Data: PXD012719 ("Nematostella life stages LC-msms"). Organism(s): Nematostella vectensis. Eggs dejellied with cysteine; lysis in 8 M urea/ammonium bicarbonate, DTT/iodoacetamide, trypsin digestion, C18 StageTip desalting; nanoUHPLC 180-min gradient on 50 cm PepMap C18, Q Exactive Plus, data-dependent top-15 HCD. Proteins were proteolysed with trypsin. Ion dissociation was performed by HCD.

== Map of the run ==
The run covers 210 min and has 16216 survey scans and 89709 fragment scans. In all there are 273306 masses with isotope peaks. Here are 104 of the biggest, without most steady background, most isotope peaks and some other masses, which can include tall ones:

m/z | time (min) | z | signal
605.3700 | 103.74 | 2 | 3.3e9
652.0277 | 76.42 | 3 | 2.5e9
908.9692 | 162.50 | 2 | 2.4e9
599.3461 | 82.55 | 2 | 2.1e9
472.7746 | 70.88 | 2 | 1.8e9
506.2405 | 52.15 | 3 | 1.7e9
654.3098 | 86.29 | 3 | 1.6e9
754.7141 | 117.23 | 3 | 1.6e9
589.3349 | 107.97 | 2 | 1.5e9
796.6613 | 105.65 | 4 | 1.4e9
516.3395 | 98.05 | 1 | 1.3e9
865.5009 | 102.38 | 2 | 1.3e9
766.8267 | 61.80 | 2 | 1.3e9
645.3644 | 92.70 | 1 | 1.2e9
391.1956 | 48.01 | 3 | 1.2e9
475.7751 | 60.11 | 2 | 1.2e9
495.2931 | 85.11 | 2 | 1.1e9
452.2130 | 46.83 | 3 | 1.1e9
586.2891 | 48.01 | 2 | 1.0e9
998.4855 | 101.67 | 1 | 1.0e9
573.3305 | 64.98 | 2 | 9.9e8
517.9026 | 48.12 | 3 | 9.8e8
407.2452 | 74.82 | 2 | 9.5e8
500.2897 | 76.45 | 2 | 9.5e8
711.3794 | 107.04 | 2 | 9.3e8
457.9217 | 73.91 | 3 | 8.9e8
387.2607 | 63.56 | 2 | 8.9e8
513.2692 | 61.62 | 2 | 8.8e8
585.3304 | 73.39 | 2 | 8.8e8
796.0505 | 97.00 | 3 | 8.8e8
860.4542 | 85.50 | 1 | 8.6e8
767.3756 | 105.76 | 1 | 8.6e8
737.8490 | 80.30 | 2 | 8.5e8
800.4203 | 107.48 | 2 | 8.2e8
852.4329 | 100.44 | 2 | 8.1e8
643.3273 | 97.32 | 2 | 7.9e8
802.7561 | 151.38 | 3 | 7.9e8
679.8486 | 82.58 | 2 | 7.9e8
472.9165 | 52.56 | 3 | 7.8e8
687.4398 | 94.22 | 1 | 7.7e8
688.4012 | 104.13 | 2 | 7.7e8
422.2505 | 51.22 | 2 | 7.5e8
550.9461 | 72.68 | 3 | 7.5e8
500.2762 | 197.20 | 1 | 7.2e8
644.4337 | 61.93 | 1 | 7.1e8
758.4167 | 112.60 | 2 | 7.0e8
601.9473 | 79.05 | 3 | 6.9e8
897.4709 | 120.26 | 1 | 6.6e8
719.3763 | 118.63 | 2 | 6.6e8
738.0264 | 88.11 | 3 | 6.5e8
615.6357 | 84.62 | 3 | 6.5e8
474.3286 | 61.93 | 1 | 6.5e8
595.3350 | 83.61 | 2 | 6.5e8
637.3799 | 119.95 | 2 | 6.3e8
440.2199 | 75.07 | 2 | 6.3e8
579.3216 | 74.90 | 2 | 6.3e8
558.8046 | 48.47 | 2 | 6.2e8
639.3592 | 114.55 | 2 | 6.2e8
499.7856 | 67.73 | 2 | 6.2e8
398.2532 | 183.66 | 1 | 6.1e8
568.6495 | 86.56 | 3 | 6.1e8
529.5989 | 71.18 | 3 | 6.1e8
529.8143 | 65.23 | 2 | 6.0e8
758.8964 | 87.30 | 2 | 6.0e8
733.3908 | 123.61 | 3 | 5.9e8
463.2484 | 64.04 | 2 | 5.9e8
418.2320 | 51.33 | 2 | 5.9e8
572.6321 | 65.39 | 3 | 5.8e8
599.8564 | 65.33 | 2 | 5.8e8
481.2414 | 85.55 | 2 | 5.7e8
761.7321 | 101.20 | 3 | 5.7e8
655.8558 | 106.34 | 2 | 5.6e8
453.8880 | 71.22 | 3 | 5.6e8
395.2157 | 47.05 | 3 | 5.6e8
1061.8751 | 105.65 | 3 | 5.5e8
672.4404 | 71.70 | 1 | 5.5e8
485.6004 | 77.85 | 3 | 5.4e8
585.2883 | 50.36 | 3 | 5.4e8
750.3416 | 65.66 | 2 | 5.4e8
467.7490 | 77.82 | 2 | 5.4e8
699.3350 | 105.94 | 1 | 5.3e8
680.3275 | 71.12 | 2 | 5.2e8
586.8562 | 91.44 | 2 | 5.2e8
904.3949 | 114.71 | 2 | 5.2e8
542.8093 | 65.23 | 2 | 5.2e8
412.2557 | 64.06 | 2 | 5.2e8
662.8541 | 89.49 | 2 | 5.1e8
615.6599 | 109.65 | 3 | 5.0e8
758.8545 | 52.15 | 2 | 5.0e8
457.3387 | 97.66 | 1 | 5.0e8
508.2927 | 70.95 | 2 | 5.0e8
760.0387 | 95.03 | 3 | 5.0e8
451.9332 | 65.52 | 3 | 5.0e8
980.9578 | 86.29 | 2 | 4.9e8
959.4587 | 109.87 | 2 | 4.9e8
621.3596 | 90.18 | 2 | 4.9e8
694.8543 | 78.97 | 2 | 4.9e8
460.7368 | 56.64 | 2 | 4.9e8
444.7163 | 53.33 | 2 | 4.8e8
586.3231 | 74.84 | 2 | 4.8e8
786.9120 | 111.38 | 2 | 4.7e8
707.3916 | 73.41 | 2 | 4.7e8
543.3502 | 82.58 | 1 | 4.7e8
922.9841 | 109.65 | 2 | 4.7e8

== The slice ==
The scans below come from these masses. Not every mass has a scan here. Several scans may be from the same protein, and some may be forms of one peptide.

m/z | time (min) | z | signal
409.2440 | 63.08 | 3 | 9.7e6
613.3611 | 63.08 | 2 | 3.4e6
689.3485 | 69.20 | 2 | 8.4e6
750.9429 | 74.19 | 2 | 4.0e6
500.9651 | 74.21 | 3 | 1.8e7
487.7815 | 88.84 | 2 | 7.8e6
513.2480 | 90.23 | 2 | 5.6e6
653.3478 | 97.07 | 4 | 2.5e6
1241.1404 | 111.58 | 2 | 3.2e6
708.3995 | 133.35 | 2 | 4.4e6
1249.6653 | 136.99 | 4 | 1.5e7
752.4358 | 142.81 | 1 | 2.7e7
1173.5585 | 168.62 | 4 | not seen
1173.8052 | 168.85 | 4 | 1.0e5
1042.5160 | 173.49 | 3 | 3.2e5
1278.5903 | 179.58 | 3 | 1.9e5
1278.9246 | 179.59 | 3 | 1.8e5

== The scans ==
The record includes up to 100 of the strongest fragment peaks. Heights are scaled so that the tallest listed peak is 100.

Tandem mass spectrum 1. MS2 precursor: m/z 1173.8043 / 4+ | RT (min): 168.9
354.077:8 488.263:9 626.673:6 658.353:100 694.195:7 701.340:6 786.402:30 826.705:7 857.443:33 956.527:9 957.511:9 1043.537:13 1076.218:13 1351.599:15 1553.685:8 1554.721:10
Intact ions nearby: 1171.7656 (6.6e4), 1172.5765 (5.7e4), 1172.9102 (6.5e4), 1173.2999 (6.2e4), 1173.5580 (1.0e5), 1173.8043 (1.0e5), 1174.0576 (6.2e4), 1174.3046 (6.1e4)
Peak labels: 786.40 y7; 1043.54 y10; 857.44 b7
Best hit: HSVYEIKDGENEPWFC(cam)IMEYATPLLTLYDMSVAQPGELSR isolated at M+3 [0.30]; HSVYEIKDGEN(deam)EPWFC(cam)IMEYATPLLTLYDMSVAQPGELSR isolated at M+2 [0.25]
Protein: Stimulator of interferon genes protein (v1g246111, A7SLZ2), if the peptide is right

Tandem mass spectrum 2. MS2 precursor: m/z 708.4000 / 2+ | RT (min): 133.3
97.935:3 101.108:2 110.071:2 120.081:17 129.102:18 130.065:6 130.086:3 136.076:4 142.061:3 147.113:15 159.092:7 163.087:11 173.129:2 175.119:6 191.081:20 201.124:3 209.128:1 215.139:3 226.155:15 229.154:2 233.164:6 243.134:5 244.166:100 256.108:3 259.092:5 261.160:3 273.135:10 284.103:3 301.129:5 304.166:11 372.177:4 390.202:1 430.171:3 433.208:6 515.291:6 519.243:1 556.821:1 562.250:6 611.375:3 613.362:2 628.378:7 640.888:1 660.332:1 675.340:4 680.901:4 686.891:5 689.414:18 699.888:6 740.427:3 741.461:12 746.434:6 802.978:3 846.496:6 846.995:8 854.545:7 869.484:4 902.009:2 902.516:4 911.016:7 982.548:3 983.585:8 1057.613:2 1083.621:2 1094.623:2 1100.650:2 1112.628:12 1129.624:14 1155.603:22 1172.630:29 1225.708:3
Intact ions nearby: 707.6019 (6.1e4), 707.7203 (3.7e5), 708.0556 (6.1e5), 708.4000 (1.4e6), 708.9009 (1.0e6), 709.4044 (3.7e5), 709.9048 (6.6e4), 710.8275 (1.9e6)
Peak labels: 147.11 y1; 244.17 y2; 515.29 y4; 628.38 y5; 741.46 y6; 854.55 y7; 983.59 y8; 1112.63 y9; 556.82 y9(2+); 1225.71 y10; 613.36 y10(2+); 191.08 b1; 304.17 b2; 433.21 b3; 562.25 b4; 675.34 b5; 1057.61 b8; 1172.63 b9; 129.10 y1-H2O; 130.09 y1-NH3; 226.16 y2-H2O; 1094.62 y9-H2O; 1155.60 b9-NH3; 163.09 a1; 699.89 p-NH3(2+); 215.14 int IE-CO; 243.13 int IE; 259.09 int EE; 372.18 int IEE; 101.11 immonium K; 120.08 immonium F
Best hit: (carb)-FIEELLIRDPK [0.85]
Protein: Obscurin (obscurin, I2G9D9)

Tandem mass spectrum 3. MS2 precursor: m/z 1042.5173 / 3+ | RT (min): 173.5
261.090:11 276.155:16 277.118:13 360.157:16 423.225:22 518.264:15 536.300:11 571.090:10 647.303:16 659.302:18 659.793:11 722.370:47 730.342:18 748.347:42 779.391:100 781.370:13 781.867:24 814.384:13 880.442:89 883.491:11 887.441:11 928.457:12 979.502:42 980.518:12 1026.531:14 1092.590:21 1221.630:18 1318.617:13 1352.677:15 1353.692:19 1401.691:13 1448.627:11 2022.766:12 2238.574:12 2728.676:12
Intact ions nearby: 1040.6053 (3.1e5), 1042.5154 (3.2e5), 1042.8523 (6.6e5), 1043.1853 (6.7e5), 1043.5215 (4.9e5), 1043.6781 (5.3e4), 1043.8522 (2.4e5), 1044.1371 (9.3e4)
Peak labels: 276.16 y2; 423.23 y3; 536.30 y4; 722.37 y6; 779.39 y7; 880.44 y8; 979.50 y9; 1092.59 y10; 1221.63 y11; 1352.68 y12; 518.26 b5; 647.30 b6; 748.35 b7; 1448.63 b13; 730.34 b7-H2O; 261.09 int EM; 277.12 int FE; 360.16 int VME; 1353.69 y12 iso1
Best hit: LADAFETPSQQEMILVMELVTGGELFEK [0.99]
Protein: Obscurin (obscurin, I2G9D9)

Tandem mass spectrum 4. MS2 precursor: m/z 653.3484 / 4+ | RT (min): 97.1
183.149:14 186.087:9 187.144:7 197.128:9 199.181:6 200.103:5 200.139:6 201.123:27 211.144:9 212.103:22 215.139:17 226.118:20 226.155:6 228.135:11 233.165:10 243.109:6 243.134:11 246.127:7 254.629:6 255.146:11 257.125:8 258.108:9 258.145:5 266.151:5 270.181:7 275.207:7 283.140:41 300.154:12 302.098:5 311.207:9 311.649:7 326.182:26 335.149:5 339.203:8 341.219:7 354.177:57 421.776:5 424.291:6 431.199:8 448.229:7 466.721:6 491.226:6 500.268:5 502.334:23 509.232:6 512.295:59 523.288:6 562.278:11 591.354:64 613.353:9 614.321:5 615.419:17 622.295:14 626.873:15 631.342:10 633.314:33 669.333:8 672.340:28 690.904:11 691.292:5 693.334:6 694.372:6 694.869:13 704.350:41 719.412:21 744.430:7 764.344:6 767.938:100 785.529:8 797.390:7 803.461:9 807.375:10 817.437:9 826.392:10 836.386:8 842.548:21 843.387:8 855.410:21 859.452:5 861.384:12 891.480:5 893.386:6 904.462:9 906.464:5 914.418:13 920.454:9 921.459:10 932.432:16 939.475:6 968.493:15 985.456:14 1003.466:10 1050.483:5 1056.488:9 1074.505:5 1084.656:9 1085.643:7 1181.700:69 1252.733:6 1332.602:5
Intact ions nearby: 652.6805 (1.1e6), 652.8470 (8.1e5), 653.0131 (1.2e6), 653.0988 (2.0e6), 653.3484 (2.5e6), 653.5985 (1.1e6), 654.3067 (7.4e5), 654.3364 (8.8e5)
Peak labels: 275.21 y2; 502.33 y5; 615.42 y6; 785.53 y8; 842.55 y9; 421.78 y9(2+); 1084.66 y13; 1181.70 y14; 591.35 y14(2+); 1252.73 y15; 626.87 y15(2+); 690.90 y17(2+); 719.41 y18(2+); 767.94 y19(2+); 512.30 y19(3+); 803.46 y20(2+); 258.15 b3; 691.29 b8; 932.43 b11; 1003.47 b12; 1074.51 b13; 843.39 b10-H2O; 914.42 b11-H2O; 985.46 b12-H2O; 1056.49 b13-H2O; 186.09 int GGA; 200.10 int GAA; 212.10 int PGG; 226.12 int APG; 228.14 int GGL; 243.11 int GGGA; 257.13 int GGAA; 283.14 int APGG; 341.22 int GGLL; 354.18 int PGGAA
Best hit: LGSMGMGGLGAAAPGGAAPGGGAGGLLGGLKK isolated at M+2 [0.99]
Protein: Obscurin (obscurin, I2G9D9)

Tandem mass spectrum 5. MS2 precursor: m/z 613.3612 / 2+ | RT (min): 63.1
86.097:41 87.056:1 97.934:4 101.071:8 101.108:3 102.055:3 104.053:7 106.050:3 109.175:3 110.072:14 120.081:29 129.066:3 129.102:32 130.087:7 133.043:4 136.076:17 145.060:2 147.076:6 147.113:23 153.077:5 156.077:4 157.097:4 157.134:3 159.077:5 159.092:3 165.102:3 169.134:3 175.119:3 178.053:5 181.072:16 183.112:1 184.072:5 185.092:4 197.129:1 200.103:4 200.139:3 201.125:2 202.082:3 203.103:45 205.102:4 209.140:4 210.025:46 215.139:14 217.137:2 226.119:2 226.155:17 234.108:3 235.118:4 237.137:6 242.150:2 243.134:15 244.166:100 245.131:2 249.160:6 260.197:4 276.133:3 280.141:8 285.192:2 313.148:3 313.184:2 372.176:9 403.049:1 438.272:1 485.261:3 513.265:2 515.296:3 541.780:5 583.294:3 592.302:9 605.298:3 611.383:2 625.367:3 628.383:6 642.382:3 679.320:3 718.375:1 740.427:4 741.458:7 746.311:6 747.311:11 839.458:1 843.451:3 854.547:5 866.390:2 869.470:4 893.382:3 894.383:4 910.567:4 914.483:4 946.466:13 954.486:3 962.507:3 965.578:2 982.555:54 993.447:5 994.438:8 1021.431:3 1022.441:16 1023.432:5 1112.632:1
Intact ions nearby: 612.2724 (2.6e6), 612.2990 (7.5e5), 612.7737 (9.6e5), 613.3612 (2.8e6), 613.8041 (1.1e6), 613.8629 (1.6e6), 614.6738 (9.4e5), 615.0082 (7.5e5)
Relative to scan 2, this peptide measures about 190.08 Da lighter. The peaks in common include scan 2's y1, y2, y4, y5, y6, y7 and y9. Shifted by that mass: that scan's b3 to 243.13 (b2 here), b4 to 372.18 (b3 here), b5 to 485.26 (b4 here), b9 to 982.56 (b8 here).
Peak labels: 147.11 y1; 244.17 y2; 515.30 y4; 628.38 y5; 741.46 y6; 854.55 y7; 1112.63 y9; 243.13 b2; 372.18 b3; 485.26 b4; 982.56 b8; 129.10 y1-H2O; 130.09 y1-NH3; 226.16 y2-H2O; 965.58 y8-H2O; 215.14 a2; 86.10 immonium L/I; 101.11 immonium K; 102.06 immonium E
Best hit: IEELLIRDPK [0.99]
Protein: Obscurin (obscurin, I2G9D9)

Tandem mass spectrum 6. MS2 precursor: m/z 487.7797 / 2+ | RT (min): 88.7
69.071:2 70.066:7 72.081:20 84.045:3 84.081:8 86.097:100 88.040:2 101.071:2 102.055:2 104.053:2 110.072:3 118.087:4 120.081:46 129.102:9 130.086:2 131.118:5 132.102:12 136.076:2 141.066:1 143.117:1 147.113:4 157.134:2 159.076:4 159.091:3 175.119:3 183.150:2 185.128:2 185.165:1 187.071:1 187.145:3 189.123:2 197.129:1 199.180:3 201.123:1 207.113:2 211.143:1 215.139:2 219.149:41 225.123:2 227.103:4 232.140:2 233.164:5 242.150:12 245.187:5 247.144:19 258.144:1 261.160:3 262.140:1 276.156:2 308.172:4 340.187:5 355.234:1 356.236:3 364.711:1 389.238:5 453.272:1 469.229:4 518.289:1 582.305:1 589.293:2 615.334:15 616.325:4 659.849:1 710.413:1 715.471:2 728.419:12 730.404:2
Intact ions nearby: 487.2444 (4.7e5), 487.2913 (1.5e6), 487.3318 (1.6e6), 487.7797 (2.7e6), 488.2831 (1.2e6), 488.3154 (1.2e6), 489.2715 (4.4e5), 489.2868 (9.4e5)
Peak labels: 147.11 y1; 276.16 y2; 389.24 y3; 518.29 y4; 615.33 y5; 308.17 y5(2+); 728.42 y6; 364.71 y6(2+); 247.14 b2; 129.10 y1-H2O; 130.09 y1-NH3; 258.14 y2-H2O; 710.41 y6-H2O; 219.15 a2; 183.15 int LP-CO; 211.14 int LP; 227.10 int PE; 340.19 int LPE; 453.27 int LPEL; 469.23 int PELE; 70.07 immonium P; 72.08 immonium V; 84.05 immonium E-H2O; 84.08 immonium K-NH3; 86.10 immonium L/I; 102.06 immonium E; 120.08 immonium F
Best hit: FVLPELEK [0.99]
Protein: Stimulator of interferon genes protein (v1g246111, A7SLZ2)

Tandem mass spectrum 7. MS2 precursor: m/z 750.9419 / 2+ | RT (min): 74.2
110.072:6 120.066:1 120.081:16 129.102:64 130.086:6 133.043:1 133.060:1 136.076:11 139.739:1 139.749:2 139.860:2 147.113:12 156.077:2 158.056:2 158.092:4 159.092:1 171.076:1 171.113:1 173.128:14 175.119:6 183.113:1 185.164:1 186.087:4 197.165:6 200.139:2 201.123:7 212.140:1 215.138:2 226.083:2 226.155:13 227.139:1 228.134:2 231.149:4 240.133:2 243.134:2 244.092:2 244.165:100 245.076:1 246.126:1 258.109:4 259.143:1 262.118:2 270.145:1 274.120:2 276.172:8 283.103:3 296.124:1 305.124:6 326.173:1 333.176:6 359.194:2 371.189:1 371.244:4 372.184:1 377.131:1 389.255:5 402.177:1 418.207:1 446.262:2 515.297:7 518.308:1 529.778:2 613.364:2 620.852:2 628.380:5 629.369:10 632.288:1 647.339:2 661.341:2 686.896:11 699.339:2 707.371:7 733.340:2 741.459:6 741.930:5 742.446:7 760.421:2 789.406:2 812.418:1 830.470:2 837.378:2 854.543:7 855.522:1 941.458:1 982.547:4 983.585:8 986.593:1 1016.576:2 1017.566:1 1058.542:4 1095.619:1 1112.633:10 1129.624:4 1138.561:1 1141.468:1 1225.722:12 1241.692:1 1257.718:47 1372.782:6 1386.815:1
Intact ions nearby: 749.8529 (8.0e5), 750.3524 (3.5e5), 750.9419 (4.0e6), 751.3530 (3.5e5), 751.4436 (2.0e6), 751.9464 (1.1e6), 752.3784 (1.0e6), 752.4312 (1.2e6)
Against scan 5, the neutral mass is about 275.16 Da heavier. Shared peaks include scan 5's y1, y2, y4, y5, y6, y7 and y9. Moved by the same mass: that scan's b3 to 647.34 (b5 here), b4 to 760.42 (b6 here), b8 to 1257.72 (b10 here).
Peak labels: 147.11 y1; 244.17 y2; 359.19 y3; 515.30 y4; 628.38 y5; 741.46 y6; 854.54 y7; 983.59 y8; 1112.63 y9; 1225.72 y10; 613.36 y10(2+); 1372.78 y11; 686.90 y11(2+); 276.17 b2; 389.26 b3; 647.34 b5; 760.42 b6; 986.59 b8; 1257.72 b10; 629.37 b10(2+); 129.10 y1-H2O; 130.09 y1-NH3; 226.16 y2-H2O; 227.14 y2-NH3; 1095.62 y9-NH3; 259.14 b2-NH3; 371.24 b3-H2O; 620.85 b10-NH3(2+); 741.93 p-H2O(2+); 215.14 int IE-CO; 243.13 int IE; 120.08 immonium F
Best hit: KFIEELLIRDPK [0.99]
Protein: Obscurin (obscurin, I2G9D9)

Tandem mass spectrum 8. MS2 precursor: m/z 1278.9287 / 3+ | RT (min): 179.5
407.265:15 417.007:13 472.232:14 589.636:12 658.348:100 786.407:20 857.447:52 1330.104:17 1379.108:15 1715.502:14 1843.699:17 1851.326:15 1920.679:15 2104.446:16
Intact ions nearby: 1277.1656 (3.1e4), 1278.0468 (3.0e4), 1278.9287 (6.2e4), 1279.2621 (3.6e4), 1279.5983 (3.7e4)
Peak labels: 658.35 y6; 786.41 y7; 857.45 y8; 1843.70 b15
Best hit: DGENEPWFC(cam)IMEYATPLLTLYDMSVAQPGELSR isolated at M+2 [0.55]
Protein: Stimulator of interferon genes protein (v1g246111, A7SLZ2), if the peptide is right

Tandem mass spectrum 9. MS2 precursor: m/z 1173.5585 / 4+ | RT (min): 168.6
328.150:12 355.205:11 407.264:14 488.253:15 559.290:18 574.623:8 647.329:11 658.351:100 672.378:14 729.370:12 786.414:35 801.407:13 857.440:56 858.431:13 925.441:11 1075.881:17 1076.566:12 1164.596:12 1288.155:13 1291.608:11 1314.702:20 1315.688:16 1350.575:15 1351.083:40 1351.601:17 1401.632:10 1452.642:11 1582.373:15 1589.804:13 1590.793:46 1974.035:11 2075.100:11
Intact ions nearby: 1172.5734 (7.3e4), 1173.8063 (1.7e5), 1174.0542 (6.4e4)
Peak labels: 658.35 y6; 786.41 y7; 729.37 b6; 857.44 b7; 1401.63 b12; 1350.58 b22(2+); 1351.08 b22(2+) iso1
Best hit: HSVYEIKDGENEPWFC(cam)IMEYATPLLTLYDMSVAQPGELSR isolated at M+2 [0.60]
Protein: Stimulator of interferon genes protein (v1g246111, A7SLZ2), if the peptide is right

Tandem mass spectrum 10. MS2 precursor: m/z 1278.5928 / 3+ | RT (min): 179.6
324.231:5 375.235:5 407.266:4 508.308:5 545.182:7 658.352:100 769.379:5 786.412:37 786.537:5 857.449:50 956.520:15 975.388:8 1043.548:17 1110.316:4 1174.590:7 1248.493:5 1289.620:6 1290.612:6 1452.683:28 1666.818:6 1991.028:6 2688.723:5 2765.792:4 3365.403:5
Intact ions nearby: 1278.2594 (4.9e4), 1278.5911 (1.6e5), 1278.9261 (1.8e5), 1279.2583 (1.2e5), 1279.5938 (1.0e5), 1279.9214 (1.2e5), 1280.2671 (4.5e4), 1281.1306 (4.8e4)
Peak labels: 375.24 y3; 658.35 y6; 786.41 y7; 857.45 y8; 956.52 y9; 1043.55 y10; 1174.59 y11; 1289.62 y12; 1452.68 y13; 1666.82 y15; 545.18 b5; 975.39 b8; 1248.49 b10; 769.38 y7-NH3; 324.23 int PLL
Best hit: DGENEPWFC(cam)IMEYATPLLTLYDMSVAQPGELSR isolated at M+1 [0.90]
Protein: Stimulator of interferon genes protein (v1g246111, A7SLZ2)

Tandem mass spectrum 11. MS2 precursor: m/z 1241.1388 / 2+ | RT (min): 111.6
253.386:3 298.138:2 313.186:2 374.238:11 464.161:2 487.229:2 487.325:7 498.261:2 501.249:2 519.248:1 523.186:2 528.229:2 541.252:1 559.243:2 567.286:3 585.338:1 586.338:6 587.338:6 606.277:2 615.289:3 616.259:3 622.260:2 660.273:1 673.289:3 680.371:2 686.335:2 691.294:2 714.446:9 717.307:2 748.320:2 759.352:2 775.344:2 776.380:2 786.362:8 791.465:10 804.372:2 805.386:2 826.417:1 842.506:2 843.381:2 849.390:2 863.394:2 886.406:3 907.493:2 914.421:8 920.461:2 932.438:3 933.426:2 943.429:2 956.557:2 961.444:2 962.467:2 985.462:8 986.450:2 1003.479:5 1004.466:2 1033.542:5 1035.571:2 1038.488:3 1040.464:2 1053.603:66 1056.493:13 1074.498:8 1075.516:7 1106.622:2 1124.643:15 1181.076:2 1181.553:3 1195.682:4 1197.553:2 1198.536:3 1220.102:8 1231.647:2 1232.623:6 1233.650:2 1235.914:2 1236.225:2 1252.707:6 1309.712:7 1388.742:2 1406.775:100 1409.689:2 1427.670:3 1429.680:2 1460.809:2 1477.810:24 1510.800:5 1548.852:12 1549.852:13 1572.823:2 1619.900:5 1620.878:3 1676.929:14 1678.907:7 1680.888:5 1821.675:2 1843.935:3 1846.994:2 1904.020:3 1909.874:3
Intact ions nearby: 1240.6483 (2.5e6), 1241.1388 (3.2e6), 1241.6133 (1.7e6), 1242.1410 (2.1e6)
Peak labels: 374.24 y4; 487.33 y5; 714.45 y8; 842.51 y10; 956.56 y12; 1053.60 y13; 1124.64 y14; 1195.68 y15; 1252.71 y16; 1309.71 y17; 1406.78 y18; 1477.81 y19; 1548.85 y20; 1619.90 y21; 1676.93 y22; 1846.99 y24; 1904.02 y25; 691.29 b8; 804.37 b9; 932.44 b11; 1003.48 b12; 1074.50 b13; 1427.67 b18; 1460.81 y19-NH3; 559.24 b6-H2O; 616.26 b7-H2O; 673.29 b8-H2O; 786.36 b9-H2O; 843.38 b10-H2O; 914.42 b11-H2O; 985.46 b12-H2O; 1056.49 b13-H2O; 1409.69 b18-H2O; 776.38 a9; 1231.65 p-H2O(2+); 313.19 int LGAA; 1549.85 y20 iso1
Best hit: LGSMGMGGLGAAAPGGAAPGGGAGGLLGGLK isolated at M+1 [0.99]
Protein: Obscurin (obscurin, I2G9D9)

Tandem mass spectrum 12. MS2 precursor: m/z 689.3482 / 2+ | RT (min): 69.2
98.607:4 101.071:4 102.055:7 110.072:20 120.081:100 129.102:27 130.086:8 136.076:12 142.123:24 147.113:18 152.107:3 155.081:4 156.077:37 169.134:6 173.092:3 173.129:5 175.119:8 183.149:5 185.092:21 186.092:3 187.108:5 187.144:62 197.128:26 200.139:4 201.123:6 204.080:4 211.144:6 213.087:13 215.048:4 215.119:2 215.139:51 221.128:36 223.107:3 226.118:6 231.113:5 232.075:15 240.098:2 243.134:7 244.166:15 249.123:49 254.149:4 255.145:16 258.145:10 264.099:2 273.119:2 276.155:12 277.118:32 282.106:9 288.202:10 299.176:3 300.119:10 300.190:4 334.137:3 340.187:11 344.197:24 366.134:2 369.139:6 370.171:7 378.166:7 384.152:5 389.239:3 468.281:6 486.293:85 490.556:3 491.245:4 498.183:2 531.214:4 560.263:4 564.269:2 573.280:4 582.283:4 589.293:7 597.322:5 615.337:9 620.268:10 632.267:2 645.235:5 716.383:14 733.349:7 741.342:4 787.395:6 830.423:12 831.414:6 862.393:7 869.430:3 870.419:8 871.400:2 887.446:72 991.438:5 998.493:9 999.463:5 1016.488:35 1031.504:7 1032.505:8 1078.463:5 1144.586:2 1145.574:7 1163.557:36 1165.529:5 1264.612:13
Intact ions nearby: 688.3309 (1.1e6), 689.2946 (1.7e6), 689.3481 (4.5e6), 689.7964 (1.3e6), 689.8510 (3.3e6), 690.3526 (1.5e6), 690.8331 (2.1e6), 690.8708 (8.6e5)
Peak labels: 147.11 y1; 276.16 y2; 389.24 y3; 486.29 y4; 615.34 y5; 716.38 y6; 830.42 y7; 887.45 y8; 1016.49 y9; 1163.56 y10; 582.28 y10(2+); 1264.61 y11; 215.14 b2; 491.25 b4; 129.10 y1-H2O; 130.09 y1-NH3; 258.15 y2-H2O; 468.28 y4-H2O; 597.32 y5-H2O; 869.43 y8-H2O; 870.42 y8-NH3; 999.46 y9-NH3; 573.28 y10-H2O(2+); 197.13 b2-H2O; 344.20 b3-H2O; 187.14 a2; 183.15 int PL-CO; 211.14 int PL; 221.13 int TF-CO; 231.11 int TF-H2O; 243.13 int LE; 249.12 int TF; 273.12 int GNT; 277.12 int FE; 334.14 int FEG; 340.19 int EPL; 378.17 int TFE; 102.06 immonium E; 120.08 immonium F
Best hit: ITFEGNTEPLEK [0.99]
Protein: Stimulator of interferon genes protein (v1g246111, A7SLZ2)

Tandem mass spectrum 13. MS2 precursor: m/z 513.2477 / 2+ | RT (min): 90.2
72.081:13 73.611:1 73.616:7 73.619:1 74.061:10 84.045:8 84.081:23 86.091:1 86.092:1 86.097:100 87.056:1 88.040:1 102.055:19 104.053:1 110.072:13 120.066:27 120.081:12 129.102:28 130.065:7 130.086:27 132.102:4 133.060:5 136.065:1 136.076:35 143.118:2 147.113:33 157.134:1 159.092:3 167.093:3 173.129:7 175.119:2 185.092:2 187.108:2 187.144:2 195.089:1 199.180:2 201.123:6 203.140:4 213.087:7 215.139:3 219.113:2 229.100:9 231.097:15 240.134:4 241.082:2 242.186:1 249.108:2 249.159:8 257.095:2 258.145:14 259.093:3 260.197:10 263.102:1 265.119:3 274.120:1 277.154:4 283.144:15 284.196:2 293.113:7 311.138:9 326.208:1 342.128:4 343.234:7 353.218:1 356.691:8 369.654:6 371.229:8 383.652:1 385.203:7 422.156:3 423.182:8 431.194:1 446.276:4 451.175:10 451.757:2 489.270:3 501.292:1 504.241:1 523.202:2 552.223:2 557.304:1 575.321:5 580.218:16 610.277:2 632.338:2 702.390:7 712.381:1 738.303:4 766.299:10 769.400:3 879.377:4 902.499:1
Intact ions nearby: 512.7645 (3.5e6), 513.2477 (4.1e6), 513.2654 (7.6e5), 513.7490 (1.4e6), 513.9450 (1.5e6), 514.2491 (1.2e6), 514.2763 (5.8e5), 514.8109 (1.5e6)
Peak labels: 147.11 y1; 260.20 y2; 446.28 y3; 575.32 y4; 712.38 y5; 356.69 y5(2+); 769.40 y6; 385.20 y6(2+); 257.10 b2; 451.18 b4; 580.22 b5; 766.30 b6; 383.65 b6(2+); 879.38 b7; 129.10 y1-H2O; 130.09 y1-NH3; 242.19 y2-H2O; 557.30 y4-H2O; 431.19 b7-H2O(2+); 229.10 a2; 423.18 a4; 552.22 a5; 738.30 a6; 504.24 p-H2O(2+); 84.05 immonium E-H2O; 84.08 immonium K-NH3; 86.10 immonium L/I; 102.06 immonium E; 110.07 immonium H; 159.09 immonium W
Best hit: C(pyrocam)LGHEWLK [0.75]
Protein: Obscurin (obscurin, I2G9D9), if the peptide is right

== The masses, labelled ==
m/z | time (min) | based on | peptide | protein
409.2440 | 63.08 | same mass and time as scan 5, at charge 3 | IEELLIRDPK | obscurin
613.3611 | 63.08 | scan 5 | IEELLIRDPK | obscurin
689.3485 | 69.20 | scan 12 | ITFEGNTEPLEK | v1g246111
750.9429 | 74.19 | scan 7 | KFIEELLIRDPK | obscurin
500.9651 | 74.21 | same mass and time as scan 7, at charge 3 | KFIEELLIRDPK | obscurin
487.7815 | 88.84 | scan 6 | FVLPELEK | v1g246111
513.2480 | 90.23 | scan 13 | C(pyrocam)LGHEWLK (uncertain) | obscurin, if the peptide is right
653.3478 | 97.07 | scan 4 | LGSMGMGGLGAAAPGGAAPGGGAGGLLGGLKK isolated at M+2 | obscurin
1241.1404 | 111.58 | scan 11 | LGSMGMGGLGAAAPGGAAPGGGAGGLLGGLK isolated at M+1 | obscurin
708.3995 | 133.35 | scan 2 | (carb)-FIEELLIRDPK | obscurin
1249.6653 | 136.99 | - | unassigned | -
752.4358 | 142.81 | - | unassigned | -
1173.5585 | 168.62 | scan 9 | HSVYEIKDGENEPWFC(cam)IMEYATPLLTLYDMSVAQPGELSR isolated at M+2 (uncertain) | v1g246111, if the peptide is right
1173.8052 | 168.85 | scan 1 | HSVYEIKDGENEPWFC(cam)IMEYATPLLTLYDMSVAQPGELSR isolated at M+3 (only a guess) | v1g246111, if the peptide is right
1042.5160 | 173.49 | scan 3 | LADAFETPSQQEMILVMELVTGGELFEK | obscurin
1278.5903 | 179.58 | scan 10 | DGENEPWFC(cam)IMEYATPLLTLYDMSVAQPGELSR isolated at M+1 | v1g246111
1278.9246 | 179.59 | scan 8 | DGENEPWFC(cam)IMEYATPLLTLYDMSVAQPGELSR isolated at M+2 (uncertain) | v1g246111, if the peptide is right

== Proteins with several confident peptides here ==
- Scans 2, 3, 4, 5, 7 and 11: 6 peptides of Obscurin (obscurin, I2G9D9). These scans cover residues 41-52, 104-135 and 334-361 of its 587 residues. Scan 13 may belong here too.
- Scans 6, 10 and 12: 3 peptides of Stimulator of interferon genes protein (v1g246111, A7SLZ2). These scans cover residues 209-216, 259-270 and 289-321 of its 377 residues. Scans 1, 8 and 9 may belong here too.